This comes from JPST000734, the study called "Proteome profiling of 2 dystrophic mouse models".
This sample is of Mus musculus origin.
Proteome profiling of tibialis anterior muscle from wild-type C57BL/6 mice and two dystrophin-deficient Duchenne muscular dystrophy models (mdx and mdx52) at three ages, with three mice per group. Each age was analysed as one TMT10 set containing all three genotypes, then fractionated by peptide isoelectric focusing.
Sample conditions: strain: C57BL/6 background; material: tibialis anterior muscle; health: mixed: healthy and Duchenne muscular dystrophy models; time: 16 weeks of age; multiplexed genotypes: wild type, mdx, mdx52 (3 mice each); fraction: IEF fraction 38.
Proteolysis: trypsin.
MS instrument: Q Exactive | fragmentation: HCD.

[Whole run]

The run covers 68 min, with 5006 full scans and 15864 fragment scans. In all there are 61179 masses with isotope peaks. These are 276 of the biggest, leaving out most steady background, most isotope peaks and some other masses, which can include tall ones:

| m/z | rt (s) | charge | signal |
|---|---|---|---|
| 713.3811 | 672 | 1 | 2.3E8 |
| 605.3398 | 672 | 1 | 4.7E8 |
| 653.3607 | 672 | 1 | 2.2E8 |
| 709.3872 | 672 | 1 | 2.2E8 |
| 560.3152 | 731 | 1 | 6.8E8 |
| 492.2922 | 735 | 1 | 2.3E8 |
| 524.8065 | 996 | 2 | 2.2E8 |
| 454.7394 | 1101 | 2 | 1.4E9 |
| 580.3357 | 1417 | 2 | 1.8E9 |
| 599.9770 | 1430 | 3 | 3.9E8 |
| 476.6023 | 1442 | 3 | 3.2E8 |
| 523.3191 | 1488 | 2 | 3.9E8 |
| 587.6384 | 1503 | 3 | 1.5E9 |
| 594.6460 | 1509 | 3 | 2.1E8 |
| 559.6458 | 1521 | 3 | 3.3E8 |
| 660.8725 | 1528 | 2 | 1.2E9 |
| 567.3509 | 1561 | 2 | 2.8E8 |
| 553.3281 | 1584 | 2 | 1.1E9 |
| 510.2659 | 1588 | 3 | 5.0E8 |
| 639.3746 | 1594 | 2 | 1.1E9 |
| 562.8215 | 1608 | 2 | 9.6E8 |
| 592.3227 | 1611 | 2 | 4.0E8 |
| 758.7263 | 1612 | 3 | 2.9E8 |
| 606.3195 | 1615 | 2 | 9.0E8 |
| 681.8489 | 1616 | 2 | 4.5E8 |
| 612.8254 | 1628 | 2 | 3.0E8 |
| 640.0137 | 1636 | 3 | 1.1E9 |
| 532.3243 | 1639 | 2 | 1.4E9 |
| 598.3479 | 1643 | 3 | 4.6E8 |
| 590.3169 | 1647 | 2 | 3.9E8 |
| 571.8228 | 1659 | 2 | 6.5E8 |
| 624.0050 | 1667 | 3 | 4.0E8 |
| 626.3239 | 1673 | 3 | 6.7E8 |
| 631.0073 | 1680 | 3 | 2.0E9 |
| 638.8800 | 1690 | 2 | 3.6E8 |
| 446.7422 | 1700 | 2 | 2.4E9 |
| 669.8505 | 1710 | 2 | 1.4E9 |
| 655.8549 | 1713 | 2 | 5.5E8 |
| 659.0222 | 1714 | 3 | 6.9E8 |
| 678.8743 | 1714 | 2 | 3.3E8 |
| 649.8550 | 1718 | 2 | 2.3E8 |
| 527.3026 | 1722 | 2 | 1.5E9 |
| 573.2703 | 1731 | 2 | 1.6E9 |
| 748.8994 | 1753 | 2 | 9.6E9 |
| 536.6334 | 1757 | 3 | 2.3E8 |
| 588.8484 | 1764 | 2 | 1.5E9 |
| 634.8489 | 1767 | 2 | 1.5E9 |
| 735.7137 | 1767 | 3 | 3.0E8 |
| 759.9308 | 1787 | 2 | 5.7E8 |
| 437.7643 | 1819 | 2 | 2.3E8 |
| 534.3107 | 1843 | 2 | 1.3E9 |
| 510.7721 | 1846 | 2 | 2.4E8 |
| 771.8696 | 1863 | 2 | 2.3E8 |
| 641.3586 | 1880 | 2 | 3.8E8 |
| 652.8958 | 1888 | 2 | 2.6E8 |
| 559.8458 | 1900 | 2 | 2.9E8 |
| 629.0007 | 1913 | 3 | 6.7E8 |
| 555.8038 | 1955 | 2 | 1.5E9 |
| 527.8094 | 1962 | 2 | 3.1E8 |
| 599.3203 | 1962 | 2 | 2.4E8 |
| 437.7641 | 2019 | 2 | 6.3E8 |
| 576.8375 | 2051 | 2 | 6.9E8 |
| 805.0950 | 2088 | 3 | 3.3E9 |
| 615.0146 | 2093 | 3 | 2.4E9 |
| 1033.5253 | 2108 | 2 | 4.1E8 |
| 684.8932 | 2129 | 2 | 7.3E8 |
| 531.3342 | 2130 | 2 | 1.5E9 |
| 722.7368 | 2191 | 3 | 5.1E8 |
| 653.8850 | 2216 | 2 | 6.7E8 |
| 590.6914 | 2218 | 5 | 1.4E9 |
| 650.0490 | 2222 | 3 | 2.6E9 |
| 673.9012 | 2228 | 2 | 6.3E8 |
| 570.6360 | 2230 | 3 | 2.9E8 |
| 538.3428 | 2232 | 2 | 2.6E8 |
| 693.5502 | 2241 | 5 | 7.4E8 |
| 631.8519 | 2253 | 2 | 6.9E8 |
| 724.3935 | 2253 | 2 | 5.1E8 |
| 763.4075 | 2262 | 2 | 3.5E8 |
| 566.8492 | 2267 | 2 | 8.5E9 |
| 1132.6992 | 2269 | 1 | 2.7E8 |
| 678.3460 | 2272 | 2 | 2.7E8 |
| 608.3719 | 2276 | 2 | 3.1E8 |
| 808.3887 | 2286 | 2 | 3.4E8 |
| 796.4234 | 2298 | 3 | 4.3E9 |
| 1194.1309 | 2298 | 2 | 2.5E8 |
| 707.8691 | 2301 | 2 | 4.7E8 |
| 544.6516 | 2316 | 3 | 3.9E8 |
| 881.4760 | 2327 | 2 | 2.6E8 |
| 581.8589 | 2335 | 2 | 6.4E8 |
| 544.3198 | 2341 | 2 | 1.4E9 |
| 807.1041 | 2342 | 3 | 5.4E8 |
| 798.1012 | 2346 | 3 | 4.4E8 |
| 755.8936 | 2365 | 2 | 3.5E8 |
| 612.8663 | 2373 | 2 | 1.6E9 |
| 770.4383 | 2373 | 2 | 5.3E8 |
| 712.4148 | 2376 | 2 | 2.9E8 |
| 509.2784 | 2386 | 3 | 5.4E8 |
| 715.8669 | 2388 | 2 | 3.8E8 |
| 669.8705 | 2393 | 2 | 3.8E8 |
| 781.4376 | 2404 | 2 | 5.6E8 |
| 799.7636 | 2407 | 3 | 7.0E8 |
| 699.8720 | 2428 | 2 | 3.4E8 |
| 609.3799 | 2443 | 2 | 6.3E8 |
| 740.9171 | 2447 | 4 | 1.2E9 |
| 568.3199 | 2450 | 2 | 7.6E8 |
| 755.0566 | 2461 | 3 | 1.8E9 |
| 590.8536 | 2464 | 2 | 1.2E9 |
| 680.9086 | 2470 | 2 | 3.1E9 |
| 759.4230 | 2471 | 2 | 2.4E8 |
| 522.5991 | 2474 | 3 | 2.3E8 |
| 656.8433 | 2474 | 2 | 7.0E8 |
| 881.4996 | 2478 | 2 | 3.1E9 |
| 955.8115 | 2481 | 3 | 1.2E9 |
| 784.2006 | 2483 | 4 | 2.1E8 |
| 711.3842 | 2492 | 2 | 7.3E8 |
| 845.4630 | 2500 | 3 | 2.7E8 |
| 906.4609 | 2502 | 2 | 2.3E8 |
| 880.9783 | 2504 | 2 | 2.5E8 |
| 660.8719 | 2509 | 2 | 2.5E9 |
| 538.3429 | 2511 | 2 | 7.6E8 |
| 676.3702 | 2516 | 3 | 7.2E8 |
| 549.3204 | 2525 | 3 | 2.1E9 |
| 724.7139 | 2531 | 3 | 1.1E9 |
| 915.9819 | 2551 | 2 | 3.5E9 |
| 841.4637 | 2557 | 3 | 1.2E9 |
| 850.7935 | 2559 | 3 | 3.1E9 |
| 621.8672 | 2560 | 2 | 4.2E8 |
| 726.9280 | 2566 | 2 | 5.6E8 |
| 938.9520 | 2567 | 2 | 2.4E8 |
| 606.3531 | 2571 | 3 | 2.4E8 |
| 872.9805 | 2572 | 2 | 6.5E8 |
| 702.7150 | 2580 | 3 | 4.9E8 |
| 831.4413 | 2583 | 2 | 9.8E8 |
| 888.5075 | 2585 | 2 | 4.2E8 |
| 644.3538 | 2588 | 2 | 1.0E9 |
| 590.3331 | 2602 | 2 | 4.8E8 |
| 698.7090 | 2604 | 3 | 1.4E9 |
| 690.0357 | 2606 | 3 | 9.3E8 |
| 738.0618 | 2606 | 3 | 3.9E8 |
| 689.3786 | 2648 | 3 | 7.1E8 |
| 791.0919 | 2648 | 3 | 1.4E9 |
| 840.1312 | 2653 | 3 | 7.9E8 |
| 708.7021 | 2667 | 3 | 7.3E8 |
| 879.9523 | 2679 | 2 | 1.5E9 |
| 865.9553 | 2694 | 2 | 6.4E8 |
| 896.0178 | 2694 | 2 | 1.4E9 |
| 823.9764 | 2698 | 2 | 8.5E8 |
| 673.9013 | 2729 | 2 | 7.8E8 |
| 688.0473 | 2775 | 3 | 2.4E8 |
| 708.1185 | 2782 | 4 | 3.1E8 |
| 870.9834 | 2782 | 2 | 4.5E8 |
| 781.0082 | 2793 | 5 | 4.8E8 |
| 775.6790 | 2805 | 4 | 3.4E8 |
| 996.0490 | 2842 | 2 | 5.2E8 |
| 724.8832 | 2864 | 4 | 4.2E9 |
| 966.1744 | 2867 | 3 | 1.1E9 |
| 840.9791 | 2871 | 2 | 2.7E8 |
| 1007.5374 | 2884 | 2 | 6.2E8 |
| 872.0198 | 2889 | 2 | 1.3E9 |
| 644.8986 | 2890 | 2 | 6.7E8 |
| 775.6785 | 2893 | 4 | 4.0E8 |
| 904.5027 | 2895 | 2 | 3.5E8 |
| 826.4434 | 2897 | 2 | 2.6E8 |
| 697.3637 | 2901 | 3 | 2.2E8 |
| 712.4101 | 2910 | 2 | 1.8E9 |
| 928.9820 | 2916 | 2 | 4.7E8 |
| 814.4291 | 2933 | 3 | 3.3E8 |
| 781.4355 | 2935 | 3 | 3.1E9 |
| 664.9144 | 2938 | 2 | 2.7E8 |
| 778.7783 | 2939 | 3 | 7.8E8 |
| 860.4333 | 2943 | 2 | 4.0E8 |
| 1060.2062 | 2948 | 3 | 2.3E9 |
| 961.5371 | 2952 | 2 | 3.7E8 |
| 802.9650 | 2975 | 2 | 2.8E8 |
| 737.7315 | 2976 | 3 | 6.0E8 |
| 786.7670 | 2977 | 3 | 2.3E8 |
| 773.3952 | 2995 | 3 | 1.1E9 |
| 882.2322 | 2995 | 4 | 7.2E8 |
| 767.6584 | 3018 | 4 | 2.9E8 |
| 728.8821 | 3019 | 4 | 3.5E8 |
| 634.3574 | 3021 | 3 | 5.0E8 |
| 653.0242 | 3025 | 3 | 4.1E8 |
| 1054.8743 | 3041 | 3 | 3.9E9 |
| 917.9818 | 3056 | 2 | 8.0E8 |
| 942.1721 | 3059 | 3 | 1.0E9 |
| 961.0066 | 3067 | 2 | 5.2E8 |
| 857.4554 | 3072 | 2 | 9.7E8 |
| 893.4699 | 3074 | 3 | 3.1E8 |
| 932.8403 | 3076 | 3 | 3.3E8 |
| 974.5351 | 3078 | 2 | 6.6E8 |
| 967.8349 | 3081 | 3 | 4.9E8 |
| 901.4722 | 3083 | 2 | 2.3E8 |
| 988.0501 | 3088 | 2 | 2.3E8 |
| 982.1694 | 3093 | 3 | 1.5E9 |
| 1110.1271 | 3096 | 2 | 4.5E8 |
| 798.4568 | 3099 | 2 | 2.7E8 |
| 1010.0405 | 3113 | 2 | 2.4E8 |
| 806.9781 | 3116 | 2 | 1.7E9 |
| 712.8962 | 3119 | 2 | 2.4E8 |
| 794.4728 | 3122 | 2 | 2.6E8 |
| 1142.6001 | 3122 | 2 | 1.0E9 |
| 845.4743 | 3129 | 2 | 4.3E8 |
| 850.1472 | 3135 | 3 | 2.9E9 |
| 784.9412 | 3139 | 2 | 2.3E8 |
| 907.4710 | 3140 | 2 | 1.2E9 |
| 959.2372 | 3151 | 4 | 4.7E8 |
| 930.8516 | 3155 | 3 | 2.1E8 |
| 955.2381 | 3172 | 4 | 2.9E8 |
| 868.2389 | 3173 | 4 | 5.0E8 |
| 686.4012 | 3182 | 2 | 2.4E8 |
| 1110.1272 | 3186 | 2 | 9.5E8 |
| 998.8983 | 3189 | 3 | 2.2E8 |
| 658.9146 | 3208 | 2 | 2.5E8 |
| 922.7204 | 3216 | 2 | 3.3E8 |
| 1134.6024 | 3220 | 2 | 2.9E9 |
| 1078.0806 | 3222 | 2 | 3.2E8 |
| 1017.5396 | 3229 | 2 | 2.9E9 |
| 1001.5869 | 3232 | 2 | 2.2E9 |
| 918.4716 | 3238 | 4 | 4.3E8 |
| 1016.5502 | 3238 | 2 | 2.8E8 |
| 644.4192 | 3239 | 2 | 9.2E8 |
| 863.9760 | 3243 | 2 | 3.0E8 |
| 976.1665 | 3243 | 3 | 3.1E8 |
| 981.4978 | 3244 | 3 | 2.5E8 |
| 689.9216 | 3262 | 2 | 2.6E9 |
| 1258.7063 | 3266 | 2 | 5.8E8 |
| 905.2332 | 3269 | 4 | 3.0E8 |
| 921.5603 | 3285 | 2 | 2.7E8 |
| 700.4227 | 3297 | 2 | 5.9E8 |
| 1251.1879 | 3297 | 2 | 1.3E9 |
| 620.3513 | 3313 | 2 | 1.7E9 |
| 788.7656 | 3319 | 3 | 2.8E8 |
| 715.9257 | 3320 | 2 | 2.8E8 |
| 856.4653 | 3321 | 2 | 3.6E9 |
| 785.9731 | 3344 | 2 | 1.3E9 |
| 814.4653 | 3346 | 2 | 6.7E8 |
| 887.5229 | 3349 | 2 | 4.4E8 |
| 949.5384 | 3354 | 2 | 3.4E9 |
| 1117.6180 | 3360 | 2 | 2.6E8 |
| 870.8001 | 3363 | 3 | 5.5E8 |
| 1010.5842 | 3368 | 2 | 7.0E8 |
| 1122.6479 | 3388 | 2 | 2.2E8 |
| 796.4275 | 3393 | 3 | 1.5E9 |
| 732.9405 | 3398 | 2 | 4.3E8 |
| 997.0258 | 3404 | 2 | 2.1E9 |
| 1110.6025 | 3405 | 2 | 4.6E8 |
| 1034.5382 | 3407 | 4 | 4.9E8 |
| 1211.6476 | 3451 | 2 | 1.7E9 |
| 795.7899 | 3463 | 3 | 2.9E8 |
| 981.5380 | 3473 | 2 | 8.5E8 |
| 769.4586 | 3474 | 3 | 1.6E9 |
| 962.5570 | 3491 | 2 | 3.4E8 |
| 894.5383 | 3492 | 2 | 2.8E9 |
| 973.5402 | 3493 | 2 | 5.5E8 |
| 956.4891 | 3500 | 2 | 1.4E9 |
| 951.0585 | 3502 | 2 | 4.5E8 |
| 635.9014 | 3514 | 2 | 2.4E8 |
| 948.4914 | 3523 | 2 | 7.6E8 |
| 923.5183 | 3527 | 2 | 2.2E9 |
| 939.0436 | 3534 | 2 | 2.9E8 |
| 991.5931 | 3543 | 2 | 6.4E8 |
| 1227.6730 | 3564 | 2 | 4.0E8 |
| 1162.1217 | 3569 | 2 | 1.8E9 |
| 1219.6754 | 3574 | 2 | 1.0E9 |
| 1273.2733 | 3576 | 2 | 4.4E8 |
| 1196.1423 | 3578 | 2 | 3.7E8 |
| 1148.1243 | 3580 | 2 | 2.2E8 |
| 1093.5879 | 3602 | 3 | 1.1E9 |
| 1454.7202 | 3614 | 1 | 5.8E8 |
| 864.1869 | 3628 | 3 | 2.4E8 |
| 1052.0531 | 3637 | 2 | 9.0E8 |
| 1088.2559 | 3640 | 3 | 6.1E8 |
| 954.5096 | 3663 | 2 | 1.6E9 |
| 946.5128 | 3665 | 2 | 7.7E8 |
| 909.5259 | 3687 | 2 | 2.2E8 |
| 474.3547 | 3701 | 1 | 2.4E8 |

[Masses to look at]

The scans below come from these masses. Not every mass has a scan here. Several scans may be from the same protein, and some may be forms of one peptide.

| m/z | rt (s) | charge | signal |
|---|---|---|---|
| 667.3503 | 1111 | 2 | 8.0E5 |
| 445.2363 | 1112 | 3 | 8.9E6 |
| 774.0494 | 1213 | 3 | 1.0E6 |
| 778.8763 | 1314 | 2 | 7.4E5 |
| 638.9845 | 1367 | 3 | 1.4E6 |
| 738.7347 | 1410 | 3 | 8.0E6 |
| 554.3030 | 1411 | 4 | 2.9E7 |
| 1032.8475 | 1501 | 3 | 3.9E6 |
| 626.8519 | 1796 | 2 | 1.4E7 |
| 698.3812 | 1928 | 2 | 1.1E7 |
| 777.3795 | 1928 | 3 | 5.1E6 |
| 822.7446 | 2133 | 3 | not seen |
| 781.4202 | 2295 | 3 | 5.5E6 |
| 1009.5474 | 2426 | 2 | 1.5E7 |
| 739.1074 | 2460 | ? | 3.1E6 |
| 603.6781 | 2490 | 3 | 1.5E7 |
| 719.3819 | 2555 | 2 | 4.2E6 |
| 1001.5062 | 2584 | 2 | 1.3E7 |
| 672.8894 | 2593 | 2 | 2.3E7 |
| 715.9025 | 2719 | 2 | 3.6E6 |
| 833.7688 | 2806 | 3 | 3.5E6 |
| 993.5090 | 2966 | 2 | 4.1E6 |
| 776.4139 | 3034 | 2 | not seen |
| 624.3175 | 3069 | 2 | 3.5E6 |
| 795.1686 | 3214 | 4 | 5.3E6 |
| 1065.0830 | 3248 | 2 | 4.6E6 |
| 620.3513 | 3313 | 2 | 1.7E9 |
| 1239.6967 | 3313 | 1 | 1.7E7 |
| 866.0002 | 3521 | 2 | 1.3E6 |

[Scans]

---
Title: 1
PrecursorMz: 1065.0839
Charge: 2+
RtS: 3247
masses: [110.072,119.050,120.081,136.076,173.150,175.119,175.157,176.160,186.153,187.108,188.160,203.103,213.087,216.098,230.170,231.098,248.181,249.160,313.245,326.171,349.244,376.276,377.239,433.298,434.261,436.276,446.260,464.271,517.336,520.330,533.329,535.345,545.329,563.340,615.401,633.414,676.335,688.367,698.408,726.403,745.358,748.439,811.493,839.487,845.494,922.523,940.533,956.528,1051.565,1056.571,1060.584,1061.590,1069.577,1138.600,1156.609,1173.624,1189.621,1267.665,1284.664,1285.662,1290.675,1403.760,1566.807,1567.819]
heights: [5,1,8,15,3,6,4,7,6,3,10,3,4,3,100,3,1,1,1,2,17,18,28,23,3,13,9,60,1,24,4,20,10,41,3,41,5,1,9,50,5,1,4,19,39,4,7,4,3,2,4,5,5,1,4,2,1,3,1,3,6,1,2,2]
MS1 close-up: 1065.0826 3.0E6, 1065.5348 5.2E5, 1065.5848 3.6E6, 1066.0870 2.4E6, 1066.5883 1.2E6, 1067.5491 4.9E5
Assignments:
y1 376.28
y2 433.30
y3 520.33
y4 633.41
y5 748.44
y6 845.49
y8 1060.58
y9 1189.62
y10 1290.68
y11 1403.76
b1 377.24
b2 464.27
b3 563.34
b4 726.40
b5 839.49
b6 940.53
b7 1069.58
b8 1156.61
b9 1284.66
y4-H2O 615.40
y7-NH3 956.53
b2-H2O 446.26
b3-H2O 545.33
b6-H2O 922.52
b7-H2O 1051.57
b8-H2O 1138.60
a1 349.24
a2 436.28
a3 535.35
a4 698.41
a5 811.49
prec-NH3++ 1056.57
internal SV 187.11
internal TE-CO 203.10
internal PD 213.09
internal SQ 216.10
internal TE 231.10
internal PDL 326.17
immonium F 120.08
immonium Y 136.08
tag ion 230.17
y8 isotope 1061.59
Best match: (+229.16)-FSVYITESQPDLSGK(+229.16)
Match probability: 99%
Source protein: Translation initiation factor eIF2B subunit alpha (Eif2b1, Q99LC8)

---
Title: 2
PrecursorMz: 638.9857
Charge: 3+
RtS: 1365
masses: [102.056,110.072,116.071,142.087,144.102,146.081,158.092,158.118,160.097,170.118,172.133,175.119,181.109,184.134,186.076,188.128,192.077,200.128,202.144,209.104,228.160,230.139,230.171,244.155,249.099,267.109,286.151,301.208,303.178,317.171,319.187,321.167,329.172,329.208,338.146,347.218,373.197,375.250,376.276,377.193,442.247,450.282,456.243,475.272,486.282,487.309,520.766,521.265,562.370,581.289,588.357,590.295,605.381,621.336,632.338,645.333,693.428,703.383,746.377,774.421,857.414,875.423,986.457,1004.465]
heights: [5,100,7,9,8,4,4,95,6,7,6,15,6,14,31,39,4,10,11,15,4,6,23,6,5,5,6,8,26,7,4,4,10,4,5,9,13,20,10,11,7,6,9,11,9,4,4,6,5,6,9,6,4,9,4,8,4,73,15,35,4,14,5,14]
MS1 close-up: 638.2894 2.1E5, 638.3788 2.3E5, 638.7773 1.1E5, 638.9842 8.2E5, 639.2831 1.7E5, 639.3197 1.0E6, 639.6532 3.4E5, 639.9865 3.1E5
Assignments:
y1 175.12
y2 303.18
y6 645.33
y7 746.38
y8 875.42
y9 1004.47
b1 301.21
b3 475.27
b4 588.36
b5 703.38
b6 774.42
b7++ 456.24
b8++ 520.77
y1-NH3 158.09
y2-NH3 286.15
y8-H2O 857.41
y9-H2O 986.46
internal AH-CO 181.11
internal AH 209.10
internal HE-H2O 249.10
internal HE 267.11
internal AHE 338.15
immonium E 102.06
immonium H 110.07
tag ion 230.17
Best match: (+229.16)-ASSLDAHEETGGVEQR
Match probability: 99%
Source protein: Serine/threonine-protein phosphatase 4 regulatory subunit 1 (Ppp4r1, Q8K2V1)

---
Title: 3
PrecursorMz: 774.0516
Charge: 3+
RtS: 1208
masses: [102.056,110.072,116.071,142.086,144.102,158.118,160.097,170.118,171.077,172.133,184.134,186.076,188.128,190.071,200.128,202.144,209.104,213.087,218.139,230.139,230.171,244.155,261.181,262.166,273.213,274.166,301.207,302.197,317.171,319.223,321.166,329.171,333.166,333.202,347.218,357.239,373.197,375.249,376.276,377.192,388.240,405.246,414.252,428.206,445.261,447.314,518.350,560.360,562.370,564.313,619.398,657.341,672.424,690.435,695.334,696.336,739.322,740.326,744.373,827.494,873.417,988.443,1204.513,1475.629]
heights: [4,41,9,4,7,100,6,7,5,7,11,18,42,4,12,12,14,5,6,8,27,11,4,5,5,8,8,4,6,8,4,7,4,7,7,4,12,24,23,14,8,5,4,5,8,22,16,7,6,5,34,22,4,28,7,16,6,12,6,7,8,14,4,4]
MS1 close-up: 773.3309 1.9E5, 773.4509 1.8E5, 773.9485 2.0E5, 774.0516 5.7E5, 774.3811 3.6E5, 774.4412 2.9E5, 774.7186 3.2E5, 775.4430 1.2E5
Assignments:
y1 376.28
y2 447.31
y3 518.35
y4 619.40
y5 690.44
y6 827.49
y6++ 414.25
b1 301.21
b2 388.24
b3 445.26
b5 657.34
b6 744.37
b7 873.42
b8 988.44
b10 1204.51
y5-H2O 672.42
y6-H2O++ 405.25
b13-H2O 1475.63
a1 273.21
immonium E 102.06
immonium H 110.07
tag ion 230.17
Best match: (+229.16)-ASGPDSEN(+0.98)SETSTHATAAK(+229.16)
Match probability: 99%
Source protein: Protein phosphatase 1 regulatory subunit 12B (Ppp1r12b, Q8BG95)

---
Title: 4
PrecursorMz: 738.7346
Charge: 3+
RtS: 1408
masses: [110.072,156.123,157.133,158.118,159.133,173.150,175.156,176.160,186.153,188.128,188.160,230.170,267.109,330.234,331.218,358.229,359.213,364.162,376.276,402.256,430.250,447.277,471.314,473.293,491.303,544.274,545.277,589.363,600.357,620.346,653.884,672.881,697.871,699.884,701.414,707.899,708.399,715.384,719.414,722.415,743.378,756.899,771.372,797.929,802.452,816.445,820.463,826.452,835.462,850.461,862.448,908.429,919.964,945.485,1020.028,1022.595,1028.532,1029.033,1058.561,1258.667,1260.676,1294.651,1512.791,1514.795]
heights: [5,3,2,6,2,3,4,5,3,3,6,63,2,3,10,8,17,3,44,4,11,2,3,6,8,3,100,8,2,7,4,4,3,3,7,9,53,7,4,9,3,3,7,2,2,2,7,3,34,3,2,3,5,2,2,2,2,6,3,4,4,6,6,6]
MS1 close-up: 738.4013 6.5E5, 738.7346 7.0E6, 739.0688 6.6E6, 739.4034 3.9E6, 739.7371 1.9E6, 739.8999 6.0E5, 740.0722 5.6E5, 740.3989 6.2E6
Assignments:
y1 376.28
y2 491.30
y3 620.35
y4 719.41
y5 820.46
y6++ 589.36
y7++ 653.88
y8++ 722.42
y10++ 835.46
b1 359.21
b2 430.25
b3 545.28
b5 771.37
b6 908.43
b8++ 697.87
b10++ 797.93
b11++ 862.45
b12++ 919.96
y2-H2O 473.29
y5-H2O 802.45
y10-H2O++ 826.45
a1 331.22
a2 402.26
a5 743.38
internal EH 267.11
internal PEH 364.16
internal PEHEK(+229.16) 850.46
immonium H 110.07
tag ion 230.17
Best match: (+229.16)-EADPEHEK(+229.16)TVEDK(+229.16)
Match probability: 99%
Source protein: Calpastatin (Cast, P51125)

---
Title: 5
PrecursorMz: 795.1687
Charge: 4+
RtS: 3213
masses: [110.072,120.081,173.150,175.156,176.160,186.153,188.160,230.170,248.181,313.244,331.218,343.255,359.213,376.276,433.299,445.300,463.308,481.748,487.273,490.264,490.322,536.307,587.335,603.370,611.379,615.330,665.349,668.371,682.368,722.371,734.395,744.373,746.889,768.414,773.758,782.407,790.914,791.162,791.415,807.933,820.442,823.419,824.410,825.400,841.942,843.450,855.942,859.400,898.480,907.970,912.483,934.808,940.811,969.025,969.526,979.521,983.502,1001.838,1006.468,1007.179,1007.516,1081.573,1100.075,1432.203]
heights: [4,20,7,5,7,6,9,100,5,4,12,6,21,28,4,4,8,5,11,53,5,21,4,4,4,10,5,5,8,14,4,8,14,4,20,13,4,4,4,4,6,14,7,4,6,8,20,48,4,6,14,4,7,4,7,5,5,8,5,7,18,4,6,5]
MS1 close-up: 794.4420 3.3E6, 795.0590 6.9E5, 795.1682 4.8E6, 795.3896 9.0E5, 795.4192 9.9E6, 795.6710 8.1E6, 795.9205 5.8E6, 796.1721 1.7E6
Assignments:
y1 376.28
y2 536.31
y3 665.35
y4 722.37
y5 823.42
y6 979.52
y6++ 490.26
y10++ 734.40
y11++ 807.93
y12++ 843.45
y13++ 907.97
y15+++ 773.76
b1 359.21
b2 487.27
b3 615.33
b4 744.37
b5 859.40
b6 1006.47
b7++ 682.37
b8++ 746.89
b9++ 782.41
b10++ 855.94
b11++ 912.48
b12++ 969.03
b14++ 1100.08
b19+++ 934.81
y6-NH3++ 481.75
a1 331.22
a3 587.34
prec-NH3++++ 790.91
immonium F 120.08
tag ion 230.17
prec-NH3++++ isotope 791.16
prec-NH3++++ 2nd isotope 791.42
b12++ isotope 969.53
Best match: (+229.16)-EQQEDFK(+229.16)EAFLLFDRTGEC(+57.02)K(+229.16)
Match probability: 99%
Source protein: Myosin light chain 1/3, skeletal muscle isoform (Myl1, P05977)

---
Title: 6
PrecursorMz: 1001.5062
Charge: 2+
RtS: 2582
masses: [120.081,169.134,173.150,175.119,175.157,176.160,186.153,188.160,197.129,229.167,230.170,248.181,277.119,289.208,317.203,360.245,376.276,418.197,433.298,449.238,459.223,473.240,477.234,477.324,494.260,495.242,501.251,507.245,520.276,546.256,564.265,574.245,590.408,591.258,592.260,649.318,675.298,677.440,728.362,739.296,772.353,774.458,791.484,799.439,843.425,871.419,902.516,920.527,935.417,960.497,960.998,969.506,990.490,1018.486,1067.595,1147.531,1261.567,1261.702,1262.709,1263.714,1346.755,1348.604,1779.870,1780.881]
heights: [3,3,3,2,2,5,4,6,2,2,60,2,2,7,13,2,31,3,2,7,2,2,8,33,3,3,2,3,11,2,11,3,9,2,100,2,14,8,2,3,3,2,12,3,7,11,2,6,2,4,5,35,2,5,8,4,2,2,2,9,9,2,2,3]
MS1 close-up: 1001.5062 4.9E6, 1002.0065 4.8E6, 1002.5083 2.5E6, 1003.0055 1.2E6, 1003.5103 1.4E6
Assignments:
y1 376.28
y2 477.32
y3 590.41
y4 677.44
y5 791.48
y6 920.53
y7 1067.60
y9 1263.71
b1 317.20
b2 477.23
b3 592.26
b4 739.30
b6 935.42
y5-NH3 774.46
y6-H2O 902.52
y10-CH4SO 1346.76
b2-H2O 459.22
b3-H2O 574.25
b4-CH4SO 675.30
b5-CH4SO 772.35
b6-CH4SO 871.42
b7-CH4SO 1018.49
b8-CH4SO 1147.53
b9-CH4SO 1261.57
b10-CH4SO 1348.60
a1 289.21
a2 449.24
a3 564.27
prec-CH4SO++ 969.51
internal PV-CO 169.13
internal PV 197.13
internal FE 277.12
internal PVFE 473.24
immonium F 120.08
tag ion 230.17
Best match: (+229.16)-SC(+57.02)DM(+15.99)PVFENSITK(+229.16)
Match probability: 99%
Source protein: Complement factor H (Cfh, P06909)

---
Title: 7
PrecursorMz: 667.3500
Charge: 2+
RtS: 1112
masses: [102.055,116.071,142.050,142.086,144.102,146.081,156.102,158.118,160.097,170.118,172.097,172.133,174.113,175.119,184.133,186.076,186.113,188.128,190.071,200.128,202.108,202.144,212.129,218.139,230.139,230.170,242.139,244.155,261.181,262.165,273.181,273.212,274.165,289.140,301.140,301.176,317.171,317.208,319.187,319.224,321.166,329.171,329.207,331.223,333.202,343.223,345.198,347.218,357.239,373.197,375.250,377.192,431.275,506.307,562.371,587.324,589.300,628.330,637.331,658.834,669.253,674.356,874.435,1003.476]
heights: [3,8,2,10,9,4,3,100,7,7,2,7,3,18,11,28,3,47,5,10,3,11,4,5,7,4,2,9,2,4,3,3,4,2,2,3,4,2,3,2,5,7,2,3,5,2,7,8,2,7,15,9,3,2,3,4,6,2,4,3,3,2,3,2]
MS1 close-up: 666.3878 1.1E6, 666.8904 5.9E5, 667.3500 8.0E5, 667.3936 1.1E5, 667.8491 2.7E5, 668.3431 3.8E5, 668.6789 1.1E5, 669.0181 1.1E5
Assignments:
y1 175.12
y2 331.22
y4 589.30
b1 345.20
b3 587.32
b4 674.36
b6 874.44
b7 1003.48
prec-NH3++ 658.83
immonium E 102.06
tag ion 230.17
Best match: (+229.16)-DLESAEERR
Match probability: 90%
Source protein: 26S proteasome non-ATPase regulatory subunit 3 (Psmd3, P14685)

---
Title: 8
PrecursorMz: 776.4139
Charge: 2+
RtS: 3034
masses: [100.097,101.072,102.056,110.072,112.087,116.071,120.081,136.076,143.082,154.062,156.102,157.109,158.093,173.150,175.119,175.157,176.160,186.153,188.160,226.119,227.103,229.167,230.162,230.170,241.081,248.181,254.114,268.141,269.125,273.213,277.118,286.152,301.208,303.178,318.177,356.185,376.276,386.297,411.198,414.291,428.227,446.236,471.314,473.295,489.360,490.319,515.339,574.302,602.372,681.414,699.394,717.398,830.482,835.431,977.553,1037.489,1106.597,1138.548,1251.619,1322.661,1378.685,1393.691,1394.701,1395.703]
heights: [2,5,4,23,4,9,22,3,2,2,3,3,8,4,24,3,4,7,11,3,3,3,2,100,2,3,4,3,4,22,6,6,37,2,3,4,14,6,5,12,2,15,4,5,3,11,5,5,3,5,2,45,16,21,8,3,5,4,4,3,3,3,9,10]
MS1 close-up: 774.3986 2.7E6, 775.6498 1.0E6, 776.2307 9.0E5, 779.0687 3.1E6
Assignments:
y1 175.12
y2 303.18
y3 446.24
y6 835.43
y8 1037.49
y9 1138.55
y10 1251.62
b1 301.21
b2 414.29
b3 515.34
b4 602.37
b5 717.40
b6 830.48
b7 977.55
b8 1106.60
y1-H2O 157.11
y1-NH3 158.09
y2-NH3 286.15
y3-H2O 428.23
b5-H2O 699.39
a1 273.21
a2 386.30
internal FE 277.12
immonium Q 101.07
immonium E 102.06
immonium R-NH3 112.09
immonium F 120.08
tag ion 230.17
Best match: (+229.16)-ALTSDIFEE(+14.02)QR
Match probability: 90%
Source protein: Ribosyldihydronicotinamide dehydrogenase [quinone] (Nqo2, Q9JI75)

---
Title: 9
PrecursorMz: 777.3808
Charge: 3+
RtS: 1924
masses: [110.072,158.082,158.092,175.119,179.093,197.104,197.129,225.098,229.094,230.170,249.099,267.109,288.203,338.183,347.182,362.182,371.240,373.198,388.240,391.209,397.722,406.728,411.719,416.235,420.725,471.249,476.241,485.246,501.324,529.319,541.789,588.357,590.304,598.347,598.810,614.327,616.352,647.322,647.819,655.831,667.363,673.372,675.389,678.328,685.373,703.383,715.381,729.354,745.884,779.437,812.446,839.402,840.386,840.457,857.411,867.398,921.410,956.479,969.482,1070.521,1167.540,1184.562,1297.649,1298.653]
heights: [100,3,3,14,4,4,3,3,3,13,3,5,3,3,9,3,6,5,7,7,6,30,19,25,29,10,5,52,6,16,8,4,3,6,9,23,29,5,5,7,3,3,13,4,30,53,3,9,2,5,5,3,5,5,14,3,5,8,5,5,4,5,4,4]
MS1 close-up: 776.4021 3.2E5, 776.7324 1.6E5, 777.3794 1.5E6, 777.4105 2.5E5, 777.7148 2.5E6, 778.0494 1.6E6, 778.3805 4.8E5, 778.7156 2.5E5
Assignments:
y1 175.12
y2 288.20
y5 678.33
y7 921.41
b2 416.24
b3 529.32
b4 616.35
b5 703.38
b6++ 420.73
b7 969.48
b7++ 485.25
b8++ 541.79
b9++ 598.81
b10++ 655.83
y1-NH3 158.09
y3-CH4SO 371.24
y5-CH4SO 614.33
y6-CH4SO 729.35
y7-CH4SO 857.41
y8-CH4SO 956.48
y9-CH4SO 1070.52
y10-CH4SO 1184.56
y11-CH4SO 1297.65
b5-H2O 685.37
b6-H2O++ 411.72
b7-H2O++ 476.24
b10-NH3++ 647.32
a2 388.24
a3 501.32
a4 588.36
a5 675.39
internal SH-CO 197.10
internal SH 225.10
internal NN 229.09
internal HE-H2O 249.10
internal HE 267.11
immonium H 110.07
tag ion 230.17
b10-NH3++ isotope 647.82
y11-CH4SO isotope 1298.65
Best match: (+229.16)-GEISSHELNNVQDNEM(+15.99)LR
Match probability: 99%
Source protein: Sodium/hydrogen exchanger 6 (Slc9a6, A1L3P4)

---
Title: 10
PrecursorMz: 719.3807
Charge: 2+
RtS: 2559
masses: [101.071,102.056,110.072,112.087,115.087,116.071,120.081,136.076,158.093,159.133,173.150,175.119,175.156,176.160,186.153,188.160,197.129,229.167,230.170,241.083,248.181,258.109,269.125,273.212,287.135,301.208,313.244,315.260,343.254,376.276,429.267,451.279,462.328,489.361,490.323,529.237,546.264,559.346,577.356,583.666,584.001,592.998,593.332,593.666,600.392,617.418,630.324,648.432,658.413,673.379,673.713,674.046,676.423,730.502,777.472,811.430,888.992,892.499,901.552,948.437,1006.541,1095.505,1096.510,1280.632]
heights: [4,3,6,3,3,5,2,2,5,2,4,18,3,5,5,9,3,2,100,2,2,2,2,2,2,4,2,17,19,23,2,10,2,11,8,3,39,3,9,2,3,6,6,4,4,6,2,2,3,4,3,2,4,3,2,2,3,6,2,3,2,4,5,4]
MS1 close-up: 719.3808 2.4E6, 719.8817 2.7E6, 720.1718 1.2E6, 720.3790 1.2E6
Assignments:
y1 175.12
y5 546.26
y9 948.44
y10 1095.51
b1 343.25
b2 490.32
b3 577.36
b4 676.42
b5 777.47
b6 892.50
b8 1006.54
y1-NH3 158.09
y2-NH3 287.14
y5-NH3 529.24
b3-H2O 559.35
b4-H2O 658.41
a1 315.26
a2 462.33
a4 648.43
immonium Q 101.07
immonium E 102.06
immonium R-NH3 112.09
immonium F 120.08
tag ion 230.17
y10 isotope 1096.51
Best match: (+229.16)-IFSVTN(+0.98)GGQER
Match probability: 99%
Source protein: Amine oxidase [flavin-containing] A (Maoa, Q64133)

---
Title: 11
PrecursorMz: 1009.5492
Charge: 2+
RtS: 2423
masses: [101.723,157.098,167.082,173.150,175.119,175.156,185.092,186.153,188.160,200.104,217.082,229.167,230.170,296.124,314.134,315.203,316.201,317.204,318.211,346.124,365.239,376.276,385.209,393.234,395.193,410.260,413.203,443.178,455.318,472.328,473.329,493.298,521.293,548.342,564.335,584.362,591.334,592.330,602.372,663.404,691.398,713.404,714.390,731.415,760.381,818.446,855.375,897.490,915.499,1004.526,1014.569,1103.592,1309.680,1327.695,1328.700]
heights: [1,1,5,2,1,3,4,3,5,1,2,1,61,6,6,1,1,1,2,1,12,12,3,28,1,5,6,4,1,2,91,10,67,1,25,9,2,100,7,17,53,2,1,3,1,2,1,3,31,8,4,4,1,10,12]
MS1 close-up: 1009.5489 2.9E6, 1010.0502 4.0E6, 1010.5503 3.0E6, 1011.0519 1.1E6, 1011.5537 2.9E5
Assignments:
y1 376.28
y2 473.33
y3 602.37
y4 731.42
y5 818.45
y6 915.50
y7 1014.57
y10 1327.70
b1 393.23
b2 521.29
b3 592.33
b4 691.40
b7 1004.53
b8 1103.59
y2-H2O 455.32
y3-H2O 584.36
y4-H2O 713.40
y4-NH3 714.39
y6-H2O 897.49
y10-H2O 1309.68
a1 365.24
a2 493.30
a3 564.34
a4 663.40
internal PS-CO 157.10
internal PS-H2O 167.08
internal PS 185.09
internal QA 200.10
internal SE 217.08
internal PSE-H2O 296.12
internal PSE 314.13
internal SEE 346.12
internal VPSE 413.20
internal PSEE 443.18
tag ion 230.17
y10 isotope 1328.70
Best match: (+229.16)-YQAVPSEVPSEEPK(+229.16)
Match probability: 99%
Source protein: Eukaryotic translation initiation factor 2A (Eif2a, Q8BJW6)

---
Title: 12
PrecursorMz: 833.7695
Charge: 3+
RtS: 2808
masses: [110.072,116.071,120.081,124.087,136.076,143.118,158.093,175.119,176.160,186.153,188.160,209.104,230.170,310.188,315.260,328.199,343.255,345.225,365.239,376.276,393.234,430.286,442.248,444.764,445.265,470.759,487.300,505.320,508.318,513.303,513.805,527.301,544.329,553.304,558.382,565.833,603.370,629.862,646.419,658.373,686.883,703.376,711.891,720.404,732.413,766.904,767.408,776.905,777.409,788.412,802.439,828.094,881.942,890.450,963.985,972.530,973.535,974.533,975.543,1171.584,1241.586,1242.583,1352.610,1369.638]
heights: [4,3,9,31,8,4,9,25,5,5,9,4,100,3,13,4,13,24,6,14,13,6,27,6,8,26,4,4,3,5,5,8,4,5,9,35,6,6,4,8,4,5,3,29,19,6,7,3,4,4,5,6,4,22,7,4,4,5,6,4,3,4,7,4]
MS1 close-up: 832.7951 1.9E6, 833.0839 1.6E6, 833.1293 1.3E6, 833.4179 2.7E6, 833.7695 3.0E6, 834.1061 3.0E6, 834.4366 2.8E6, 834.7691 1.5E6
Assignments:
y1 175.12
y3 345.23
y6 720.40
y11 1241.59
y12 1369.64
b1 343.26
b2 430.29
b3 544.33
b4 658.37
b5++ 508.32
b6++ 565.83
b7++ 629.86
b9++ 686.88
b12++ 890.45
b13++ 963.99
y1-NH3 158.09
y3-NH3 328.20
y6-NH3 703.38
y12-NH3 1352.61
b3-NH3 527.30
b12-NH3++ 881.94
a1 315.26
prec-NH3+++ 828.09
immonium F 120.08
immonium Y 136.08
tag ion 230.17
y11 isotope 1242.58
Best match: (+229.16)-ISNNK(+229.16)DQGGYEDFVEGLR
Match probability: 99%
Source protein: Myosin light chain 1/3, skeletal muscle isoform (Myl1, P05977)

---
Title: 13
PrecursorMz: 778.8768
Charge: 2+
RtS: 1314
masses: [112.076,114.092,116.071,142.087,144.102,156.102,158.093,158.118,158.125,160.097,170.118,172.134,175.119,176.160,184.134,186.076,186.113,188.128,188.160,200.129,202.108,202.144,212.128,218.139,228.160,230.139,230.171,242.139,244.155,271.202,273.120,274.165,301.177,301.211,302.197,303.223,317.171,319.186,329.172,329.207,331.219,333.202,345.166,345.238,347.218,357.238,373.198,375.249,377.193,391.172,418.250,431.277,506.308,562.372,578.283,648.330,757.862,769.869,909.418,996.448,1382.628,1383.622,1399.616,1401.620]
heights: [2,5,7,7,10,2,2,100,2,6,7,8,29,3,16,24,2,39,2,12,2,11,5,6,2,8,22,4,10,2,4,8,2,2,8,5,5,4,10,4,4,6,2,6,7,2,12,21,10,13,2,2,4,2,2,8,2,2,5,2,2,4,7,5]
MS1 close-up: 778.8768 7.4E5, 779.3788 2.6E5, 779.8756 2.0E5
Assignments:
y1 175.12
y6 648.33
b1 331.22
b2 418.25
b3 578.28
b6 909.42
b7 996.45
b11 1382.63
y1-NH3 158.09
y2-NH3 273.12
a1 303.22
prec-H2O++ 769.87
tag ion 230.17
Best match: (+229.16)-TSC(+57.02)TTESTGLDR
Match probability: 90%
Source protein: Reticulon-3 (Rtn3, Q9ES97)

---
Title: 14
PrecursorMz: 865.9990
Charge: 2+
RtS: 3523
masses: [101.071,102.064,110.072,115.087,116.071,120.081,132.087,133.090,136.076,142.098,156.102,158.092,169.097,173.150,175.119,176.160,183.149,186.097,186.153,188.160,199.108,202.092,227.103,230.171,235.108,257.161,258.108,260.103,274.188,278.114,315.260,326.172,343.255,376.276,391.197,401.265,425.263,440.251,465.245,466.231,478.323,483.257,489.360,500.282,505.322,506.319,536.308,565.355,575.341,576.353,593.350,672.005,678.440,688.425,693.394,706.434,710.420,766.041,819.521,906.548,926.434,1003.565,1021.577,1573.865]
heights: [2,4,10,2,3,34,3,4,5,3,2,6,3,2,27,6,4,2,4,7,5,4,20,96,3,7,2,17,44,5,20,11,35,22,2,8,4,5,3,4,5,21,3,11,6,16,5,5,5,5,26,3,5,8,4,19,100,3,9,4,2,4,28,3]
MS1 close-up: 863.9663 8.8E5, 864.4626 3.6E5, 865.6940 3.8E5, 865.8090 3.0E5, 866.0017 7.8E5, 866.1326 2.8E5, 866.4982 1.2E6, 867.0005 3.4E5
Assignments:
y1 175.12
y2 274.19
y4 500.28
y6 710.42
b1 343.26
b2 506.32
b3 593.35
b4 706.43
b5 819.52
b6 906.55
b7 1021.58
y1-NH3 158.09
y2-NH3 257.16
y4-NH3 483.26
y6-NH3 693.39
b3-H2O 575.34
b4-H2O 688.43
b7-H2O 1003.57
a1 315.26
a2 478.32
a3 565.36
a4 678.44
internal PE-CO 199.11
internal PE 227.10
internal DPI 326.17
internal PIPEV 536.31
immonium Y 136.08
tag ion 230.17
Best match: (+229.16)-LYSLLSDPIPEVR
Match probability: 99%
Source protein: Regulatory-associated protein of mTOR (Rptor, Q8K4Q0)

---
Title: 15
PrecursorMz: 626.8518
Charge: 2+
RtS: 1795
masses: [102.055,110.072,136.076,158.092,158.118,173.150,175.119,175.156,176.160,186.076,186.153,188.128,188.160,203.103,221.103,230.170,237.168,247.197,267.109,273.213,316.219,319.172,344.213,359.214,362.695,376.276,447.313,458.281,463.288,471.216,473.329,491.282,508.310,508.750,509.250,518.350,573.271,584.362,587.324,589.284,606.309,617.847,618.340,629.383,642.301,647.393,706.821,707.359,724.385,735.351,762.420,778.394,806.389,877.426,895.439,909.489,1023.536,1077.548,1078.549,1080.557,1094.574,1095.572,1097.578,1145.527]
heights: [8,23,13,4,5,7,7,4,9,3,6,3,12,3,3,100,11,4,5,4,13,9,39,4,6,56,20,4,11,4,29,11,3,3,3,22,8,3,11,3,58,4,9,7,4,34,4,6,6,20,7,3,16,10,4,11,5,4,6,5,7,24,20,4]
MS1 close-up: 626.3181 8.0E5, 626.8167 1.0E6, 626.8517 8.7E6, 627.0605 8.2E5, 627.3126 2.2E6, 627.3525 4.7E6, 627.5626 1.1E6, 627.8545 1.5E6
Assignments:
y1 376.28
y2 447.31
y3 518.35
y4 647.39
y5 762.42
y6 909.49
b1 344.21
b2 491.28
b3 606.31
b4 735.35
b5 806.39
b6 877.43
y4-H2O 629.38
b3-NH3 589.28
a1 316.22
a2 463.29
a4 707.36
a5 778.39
prec-H2O++ 617.85
prec-NH3++ 618.34
immonium E 102.06
tag ion 230.17
Best match: (+229.16)-NFDEAAK(+229.16)
Match probability: 99%
Source protein: Cytochrome c oxidase assembly factor 7 (Coa7, Q921H9)

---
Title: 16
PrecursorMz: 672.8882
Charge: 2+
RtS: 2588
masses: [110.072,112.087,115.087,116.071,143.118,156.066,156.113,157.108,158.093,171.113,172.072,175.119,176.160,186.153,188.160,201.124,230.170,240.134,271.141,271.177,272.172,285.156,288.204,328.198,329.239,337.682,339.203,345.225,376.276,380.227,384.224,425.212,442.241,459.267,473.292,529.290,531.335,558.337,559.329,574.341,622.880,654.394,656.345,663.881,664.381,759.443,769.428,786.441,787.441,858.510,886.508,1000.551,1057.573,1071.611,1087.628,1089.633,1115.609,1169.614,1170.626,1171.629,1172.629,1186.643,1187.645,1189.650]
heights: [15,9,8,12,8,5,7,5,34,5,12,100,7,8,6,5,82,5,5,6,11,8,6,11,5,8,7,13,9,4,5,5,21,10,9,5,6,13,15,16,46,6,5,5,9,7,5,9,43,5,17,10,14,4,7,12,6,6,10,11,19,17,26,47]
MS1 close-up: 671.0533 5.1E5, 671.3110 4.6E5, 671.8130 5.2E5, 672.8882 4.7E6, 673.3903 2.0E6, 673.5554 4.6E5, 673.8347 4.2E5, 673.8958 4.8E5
Assignments:
y1 175.12
y2 288.20
y3 345.23
y4 459.27
y5 558.34
y7 786.44
b2 559.33
b4 787.44
b5 886.51
b6 1000.55
b7 1057.57
b7++ 529.29
y1-H2O 157.11
y1-NH3 158.09
y2-NH3 271.18
y3-NH3 328.20
y4-NH3 442.24
y6-NH3 654.39
b3-H2O 656.35
b4-H2O 769.43
a2 531.34
a4 759.44
a5 858.51
prec-H2O++ 663.88
prec-NH3++ 664.38
internal GL-CO 143.12
internal GL 171.11
internal NG 172.07
internal VNG 271.14
internal NGL 285.16
internal IVNG 384.22
immonium R-NH3 112.09
tag ion 230.17
Best match: (+229.16)-TK(+100.02)DIVNGLR
Match probability: 90%
Source protein: F-actin-capping protein subunit beta (Capzb, P47757)

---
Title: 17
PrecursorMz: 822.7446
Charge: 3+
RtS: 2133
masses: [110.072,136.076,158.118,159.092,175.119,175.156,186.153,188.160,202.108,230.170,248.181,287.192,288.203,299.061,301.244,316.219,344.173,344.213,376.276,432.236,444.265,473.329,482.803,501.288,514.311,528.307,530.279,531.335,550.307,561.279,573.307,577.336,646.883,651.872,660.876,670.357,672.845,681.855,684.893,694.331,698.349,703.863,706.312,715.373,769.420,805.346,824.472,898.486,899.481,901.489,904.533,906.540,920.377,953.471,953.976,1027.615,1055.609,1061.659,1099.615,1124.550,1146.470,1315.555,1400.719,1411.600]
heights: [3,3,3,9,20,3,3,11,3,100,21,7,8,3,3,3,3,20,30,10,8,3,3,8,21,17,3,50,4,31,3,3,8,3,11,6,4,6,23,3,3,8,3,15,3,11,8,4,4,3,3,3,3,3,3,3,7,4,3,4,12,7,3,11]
Assignments:
y1 175.12
y3 432.24
y4 561.28
y6 805.35
y7 920.38
y9 1146.47
y12++ 706.31
b1 287.19
b2 344.21
b5 698.35
b6 1055.61
b6++ 528.31
b9++ 660.88
b14++ 953.47
y2-NH3 344.17
b9-H2O++ 651.87
a2 316.22
a5 670.36
a6 1027.62
immonium W 159.09
tag ion 230.17
b14++ isotope 953.98
Best match: (+229.16)-GGPPC(+57.02)K(+229.16)PPAPEDEDEAWR
Match probability: 99%
Source protein: Protein PRRC2A (Prrc2a, Q7TSC1)

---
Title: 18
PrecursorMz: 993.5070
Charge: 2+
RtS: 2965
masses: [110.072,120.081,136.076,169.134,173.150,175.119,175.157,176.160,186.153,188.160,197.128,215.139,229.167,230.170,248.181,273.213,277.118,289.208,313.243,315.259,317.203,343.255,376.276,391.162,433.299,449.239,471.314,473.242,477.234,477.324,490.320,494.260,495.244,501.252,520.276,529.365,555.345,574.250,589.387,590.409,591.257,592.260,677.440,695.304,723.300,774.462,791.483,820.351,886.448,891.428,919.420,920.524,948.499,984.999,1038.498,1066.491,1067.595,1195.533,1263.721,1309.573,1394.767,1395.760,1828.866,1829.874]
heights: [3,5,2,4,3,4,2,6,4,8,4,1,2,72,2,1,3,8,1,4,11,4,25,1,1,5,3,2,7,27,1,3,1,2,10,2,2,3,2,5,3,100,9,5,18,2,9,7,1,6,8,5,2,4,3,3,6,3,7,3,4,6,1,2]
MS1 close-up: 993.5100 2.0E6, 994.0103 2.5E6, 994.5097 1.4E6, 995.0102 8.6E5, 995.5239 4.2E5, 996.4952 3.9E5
Against scan 6, this peptide measures about 16.00 Da lighter. Shared peaks include scan 6's y1, y2, y3, y4, y5, y6, y7 and y9. Moved by the same mass: that scan's b4 to 723.30, b6 to 919.42.
Assignments:
y1 376.28
y2 477.32
y3 590.41
y4 677.44
y5 791.48
y6 920.52
y7 1067.60
y9 1263.72
y10 1394.77
b1 317.20
b2 477.23
b3 592.26
b4 723.30
b5 820.35
b6 919.42
b7 1066.49
b8 1195.53
b9 1309.57
y5-NH3 774.46
b3-H2O 574.25
a1 289.21
a2 449.24
a4 695.30
a6 891.43
a7 1038.50
prec-NH3++ 985.00
internal PV-CO 169.13
internal PV 197.13
internal IT 215.14
internal FE 277.12
internal FEN 391.16
internal PVFE 473.24
immonium F 120.08
tag ion 230.17
y10 isotope 1395.76
Best match: (+229.16)-SC(+57.02)DMPVFENSITK(+229.16)
Match probability: 99%
Source protein: Complement factor H (Cfh, P06909)

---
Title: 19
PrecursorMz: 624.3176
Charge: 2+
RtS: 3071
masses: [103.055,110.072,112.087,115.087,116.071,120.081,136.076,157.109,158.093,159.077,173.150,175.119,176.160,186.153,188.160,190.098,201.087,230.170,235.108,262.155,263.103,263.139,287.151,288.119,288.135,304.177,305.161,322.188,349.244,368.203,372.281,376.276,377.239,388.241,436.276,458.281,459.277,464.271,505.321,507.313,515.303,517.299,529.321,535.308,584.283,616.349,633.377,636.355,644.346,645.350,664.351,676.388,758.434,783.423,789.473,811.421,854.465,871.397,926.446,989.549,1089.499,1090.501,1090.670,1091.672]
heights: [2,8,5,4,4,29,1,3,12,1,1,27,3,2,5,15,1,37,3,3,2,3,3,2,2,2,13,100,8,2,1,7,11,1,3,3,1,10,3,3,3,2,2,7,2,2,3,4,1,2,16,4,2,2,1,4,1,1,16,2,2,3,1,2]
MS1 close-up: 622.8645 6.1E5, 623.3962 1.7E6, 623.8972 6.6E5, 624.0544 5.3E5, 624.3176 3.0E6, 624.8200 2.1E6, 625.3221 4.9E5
Assignments:
y1 175.12
y2 322.19
y4 584.28
y7 871.40
b1 377.24
b2 464.27
b3 535.31
b4 664.35
b5 811.42
b6 926.45
y1-H2O 157.11
y1-NH3 158.09
y2-H2O 304.18
y2-NH3 305.16
b3-H2O 517.30
a1 349.24
a2 436.28
a3 507.31
a4 636.36
a5 783.42
internal SA 159.08
internal AE 201.09
internal FD-CO 235.11
internal FD 263.10
internal SAE 288.12
immonium R-NH3 112.09
immonium F 120.08
tag ion 230.17
Best match: (+229.16)-FSAEFDFR
Match probability: 99%
Source protein: Vitamin K-dependent protein S (Pros1, Q08761)

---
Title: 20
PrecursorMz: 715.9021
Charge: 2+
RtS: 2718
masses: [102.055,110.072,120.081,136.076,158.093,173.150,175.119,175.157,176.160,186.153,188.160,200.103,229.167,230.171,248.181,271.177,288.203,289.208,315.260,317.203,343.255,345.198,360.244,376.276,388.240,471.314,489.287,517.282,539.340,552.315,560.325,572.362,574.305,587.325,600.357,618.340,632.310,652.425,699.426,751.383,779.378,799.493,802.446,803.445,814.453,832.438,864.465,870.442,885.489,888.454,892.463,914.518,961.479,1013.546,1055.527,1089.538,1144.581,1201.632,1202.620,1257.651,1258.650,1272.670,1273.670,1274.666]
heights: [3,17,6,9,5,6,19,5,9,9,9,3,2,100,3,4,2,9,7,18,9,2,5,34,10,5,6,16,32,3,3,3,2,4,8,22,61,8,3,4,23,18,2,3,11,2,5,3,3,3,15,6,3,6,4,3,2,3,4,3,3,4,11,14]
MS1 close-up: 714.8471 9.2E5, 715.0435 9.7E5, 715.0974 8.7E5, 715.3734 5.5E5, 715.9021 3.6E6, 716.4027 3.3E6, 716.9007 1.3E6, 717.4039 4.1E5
Assignments:
y1 376.28
y2 539.34
y3 652.43
y4 799.49
y5 914.52
b1 317.20
b2 388.24
b3 517.28
b4 632.31
b5 779.38
b6 892.46
b7 1055.53
a1 289.21
a2 360.24
a3 489.29
a5 751.38
a6 864.47
immonium E 102.06
immonium F 120.08
immonium Y 136.08
tag ion 230.17
Best match: (+229.16)-SAEDFIYK(+229.16)
Match probability: 99%
Source protein: Neurobeachin like 1 (Nbeal1, E9PYP2)
Another precursor seems to contribute: (+229.16)-IQEVDAQMLR, charge 2, m/z 716.40; its peaks: y1 175.12, y2 288.20, b2 471.31, b3 600.36, y5 618.34, b4 699.43, b5 814.45, y7 832.44, b6 885.49, y8 961.48, b7 1013.55, y9 1089.54, b8 1144.58

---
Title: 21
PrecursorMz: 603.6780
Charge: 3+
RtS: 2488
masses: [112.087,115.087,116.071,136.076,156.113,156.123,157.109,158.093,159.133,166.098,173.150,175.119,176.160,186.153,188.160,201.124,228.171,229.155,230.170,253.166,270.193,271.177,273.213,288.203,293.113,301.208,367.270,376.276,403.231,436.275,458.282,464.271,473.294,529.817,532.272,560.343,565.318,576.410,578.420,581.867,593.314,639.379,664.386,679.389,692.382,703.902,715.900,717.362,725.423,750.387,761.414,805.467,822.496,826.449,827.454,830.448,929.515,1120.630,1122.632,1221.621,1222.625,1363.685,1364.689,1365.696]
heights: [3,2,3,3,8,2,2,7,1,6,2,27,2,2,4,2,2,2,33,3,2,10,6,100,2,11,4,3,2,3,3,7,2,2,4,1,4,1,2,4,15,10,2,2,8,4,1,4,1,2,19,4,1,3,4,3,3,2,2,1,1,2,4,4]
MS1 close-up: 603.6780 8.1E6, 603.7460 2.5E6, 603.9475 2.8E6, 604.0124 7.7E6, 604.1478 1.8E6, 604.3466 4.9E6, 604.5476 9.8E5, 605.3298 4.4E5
Assignments:
y1 175.12
y2 288.20
y3 403.23
y4 532.27
b1 301.21
b2 464.27
b3 593.31
b4 692.38
b5 805.47
b6++ 581.87
b7++ 639.38
b8++ 703.90
b9++ 761.41
y1-H2O 157.11
y1-NH3 158.09
y2-H2O 270.19
y2-NH3 271.18
a1 273.21
a2 436.28
a3 565.32
a4 664.39
internal YE 293.11
internal K(+229.16)D 473.29
internal K(+229.16)DED 717.36
immonium R-NH3 112.09
immonium Y 136.08
tag ion 230.17
Best match: (+229.16)-AYEVLK(+229.16)DEDLR
Match probability: 99%
Source protein: DnaJ homolog subfamily C member 10 (Dnajc10, Q9DC23)

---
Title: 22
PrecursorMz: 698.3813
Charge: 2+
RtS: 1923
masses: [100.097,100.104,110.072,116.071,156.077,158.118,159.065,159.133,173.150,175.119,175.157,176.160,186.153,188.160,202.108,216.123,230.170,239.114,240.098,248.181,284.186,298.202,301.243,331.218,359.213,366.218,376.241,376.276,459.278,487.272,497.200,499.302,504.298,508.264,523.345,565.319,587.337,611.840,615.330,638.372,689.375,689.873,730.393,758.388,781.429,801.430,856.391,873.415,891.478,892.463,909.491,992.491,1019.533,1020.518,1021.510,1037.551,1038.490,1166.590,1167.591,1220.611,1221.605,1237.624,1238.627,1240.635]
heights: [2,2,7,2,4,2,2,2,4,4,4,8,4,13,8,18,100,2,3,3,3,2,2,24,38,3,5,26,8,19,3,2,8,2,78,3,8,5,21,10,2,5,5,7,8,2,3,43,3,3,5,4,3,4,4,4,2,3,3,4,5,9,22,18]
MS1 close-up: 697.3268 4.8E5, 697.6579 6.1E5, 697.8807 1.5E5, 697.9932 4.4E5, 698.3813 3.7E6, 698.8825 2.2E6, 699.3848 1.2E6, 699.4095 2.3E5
Relative to scan 5, the neutral mass is about 1781.90 Da lighter. Shared peaks include that scan's b1, b2, b3 and y1.
Assignments:
y1 376.28
y2 523.35
y3 638.37
y4 781.43
y5 909.49
y6 1037.55
b1 359.21
b2 487.27
b3 615.33
b4 758.39
b5 873.42
y5-H2O 891.48
y5-NH3 892.46
y6-H2O 1019.53
y6-NH3 1020.52
b5-NH3 856.39
a1 331.22
a2 459.28
a3 587.34
a4 730.39
prec-H2O++ 689.38
prec-NH3++ 689.87
tag ion 230.17
Best match: (+229.16)-EQQE(+14.02)DFK(+229.16)
Match probability: 90%
Source protein: Myosin light chain 1/3, skeletal muscle isoform (Myl1, P05977)

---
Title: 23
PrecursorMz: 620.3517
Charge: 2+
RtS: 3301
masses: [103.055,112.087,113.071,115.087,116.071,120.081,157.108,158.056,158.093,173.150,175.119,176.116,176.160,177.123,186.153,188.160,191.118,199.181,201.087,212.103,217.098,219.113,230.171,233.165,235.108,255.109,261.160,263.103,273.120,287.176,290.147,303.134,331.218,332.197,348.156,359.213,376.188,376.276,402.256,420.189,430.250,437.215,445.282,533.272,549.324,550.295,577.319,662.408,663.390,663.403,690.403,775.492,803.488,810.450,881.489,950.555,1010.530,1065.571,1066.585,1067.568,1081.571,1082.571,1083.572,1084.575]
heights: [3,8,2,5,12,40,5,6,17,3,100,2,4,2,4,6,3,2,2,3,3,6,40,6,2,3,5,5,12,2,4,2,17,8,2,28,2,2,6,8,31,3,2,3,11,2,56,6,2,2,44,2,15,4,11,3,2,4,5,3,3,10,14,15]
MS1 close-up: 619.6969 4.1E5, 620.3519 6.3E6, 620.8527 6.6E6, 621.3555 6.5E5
Assignments:
y1 175.12
y2 290.15
y3 437.22
y4 550.30
y5++ 332.20
y6 810.45
y7 881.49
b1 359.21
b2 430.25
b3 577.32
b4 690.40
b5 803.49
b6 950.56
y1-H2O 157.11
y1-NH3 158.09
y2-NH3 273.12
y3-NH3 420.19
y4-NH3 533.27
a1 331.22
a2 402.26
a3 549.32
a4 662.41
a5 775.49
internal AF-CO 191.12
internal AF 219.11
internal FL-CO 233.17
internal FD-CO 235.11
internal FL 261.16
internal FD 263.10
internal LFD 376.19
internal AFLL 445.28
immonium R-NH3 112.09
immonium F 120.08
tag ion 230.17
Best match: (+229.16)-EAFLLFDR
Match probability: 99%
Source protein: Myosin light chain 1/3, skeletal muscle isoform (Myl1, P05977) (or a close relative)

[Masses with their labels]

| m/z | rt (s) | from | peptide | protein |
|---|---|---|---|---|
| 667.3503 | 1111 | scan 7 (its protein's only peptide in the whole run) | (+229.16)-DLESAEERR | Psmd3 (rests on one peptide) |
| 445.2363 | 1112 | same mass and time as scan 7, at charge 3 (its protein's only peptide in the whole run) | (+229.16)-DLESAEERR | Psmd3 (rests on one peptide) |
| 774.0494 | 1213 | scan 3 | (+229.16)-ASGPDSEN(+0.98)SETSTHATAAK(+229.16) | Ppp1r12b |
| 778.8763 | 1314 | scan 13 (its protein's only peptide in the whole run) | (+229.16)-TSC(+57.02)TTESTGLDR | Rtn3 (rests on one peptide) |
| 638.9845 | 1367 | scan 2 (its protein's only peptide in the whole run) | (+229.16)-ASSLDAHEETGGVEQR | Ppp4r1 (rests on one peptide) |
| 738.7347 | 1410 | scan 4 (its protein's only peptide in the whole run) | (+229.16)-EADPEHEK(+229.16)TVEDK(+229.16) | Cast (rests on one peptide) |
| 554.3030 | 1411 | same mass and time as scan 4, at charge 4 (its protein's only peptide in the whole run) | (+229.16)-EADPEHEK(+229.16)TVEDK(+229.16) | Cast (rests on one peptide) |
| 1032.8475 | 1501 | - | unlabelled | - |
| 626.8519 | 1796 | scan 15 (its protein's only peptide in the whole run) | (+229.16)-NFDEAAK(+229.16) | Coa7 (rests on one peptide) |
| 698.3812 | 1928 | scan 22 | (+229.16)-EQQE(+14.02)DFK(+229.16) | Myl1 |
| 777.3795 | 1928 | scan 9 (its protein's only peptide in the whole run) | (+229.16)-GEISSHELNNVQDNEM(+15.99)LR | Slc9a6 (rests on one peptide) |
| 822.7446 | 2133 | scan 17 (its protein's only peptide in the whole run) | (+229.16)-GGPPC(+57.02)K(+229.16)PPAPEDEDEAWR | Prrc2a (rests on one peptide) |
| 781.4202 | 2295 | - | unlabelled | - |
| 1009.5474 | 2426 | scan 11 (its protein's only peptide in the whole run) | (+229.16)-YQAVPSEVPSEEPK(+229.16) | Eif2a (rests on one peptide) |
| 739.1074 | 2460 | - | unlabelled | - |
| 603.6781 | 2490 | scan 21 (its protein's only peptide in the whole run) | (+229.16)-AYEVLK(+229.16)DEDLR | Dnajc10 (rests on one peptide) |
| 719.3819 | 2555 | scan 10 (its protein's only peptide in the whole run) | (+229.16)-IFSVTN(+0.98)GGQER | Maoa (rests on one peptide) |
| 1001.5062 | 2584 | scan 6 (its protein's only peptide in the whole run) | (+229.16)-SC(+57.02)DM(+15.99)PVFENSITK(+229.16) | Cfh (rests on one peptide) |
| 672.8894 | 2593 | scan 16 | (+229.16)-TK(+100.02)DIVNGLR | Capzb |
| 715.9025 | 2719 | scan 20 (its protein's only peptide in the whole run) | (+229.16)-SAEDFIYK(+229.16) | Nbeal1 (rests on one peptide) |
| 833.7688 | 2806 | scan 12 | (+229.16)-ISNNK(+229.16)DQGGYEDFVEGLR | Myl1 |
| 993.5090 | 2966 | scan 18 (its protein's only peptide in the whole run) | (+229.16)-SC(+57.02)DMPVFENSITK(+229.16) | Cfh (rests on one peptide) |
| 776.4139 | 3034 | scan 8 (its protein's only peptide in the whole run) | (+229.16)-ALTSDIFEE(+14.02)QR | Nqo2 (rests on one peptide) |
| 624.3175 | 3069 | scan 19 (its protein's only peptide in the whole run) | (+229.16)-FSAEFDFR | Pros1 (rests on one peptide) |
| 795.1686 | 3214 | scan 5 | (+229.16)-EQQEDFK(+229.16)EAFLLFDRTGEC(+57.02)K(+229.16) | Myl1 |
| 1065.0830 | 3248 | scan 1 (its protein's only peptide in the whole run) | (+229.16)-FSVYITESQPDLSGK(+229.16) | Eif2b1 (rests on one peptide) |
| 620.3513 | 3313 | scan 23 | (+229.16)-EAFLLFDR | Myl1 (or a close relative) |
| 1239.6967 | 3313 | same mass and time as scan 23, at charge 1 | (+229.16)-EAFLLFDR | Myl1 (or a close relative) |
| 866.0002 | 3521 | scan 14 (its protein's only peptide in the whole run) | (+229.16)-LYSLLSDPIPEVR | Rptor (rests on one peptide) |

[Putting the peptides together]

- Scans 5, 12, 22 and 23: 4 peptides of Myosin light chain 1/3, skeletal muscle isoform (Myl1, P05977). These scans cover residues 44-63 and 114-131 of its 188 residues. 1 of the peptides could also come from a close relative.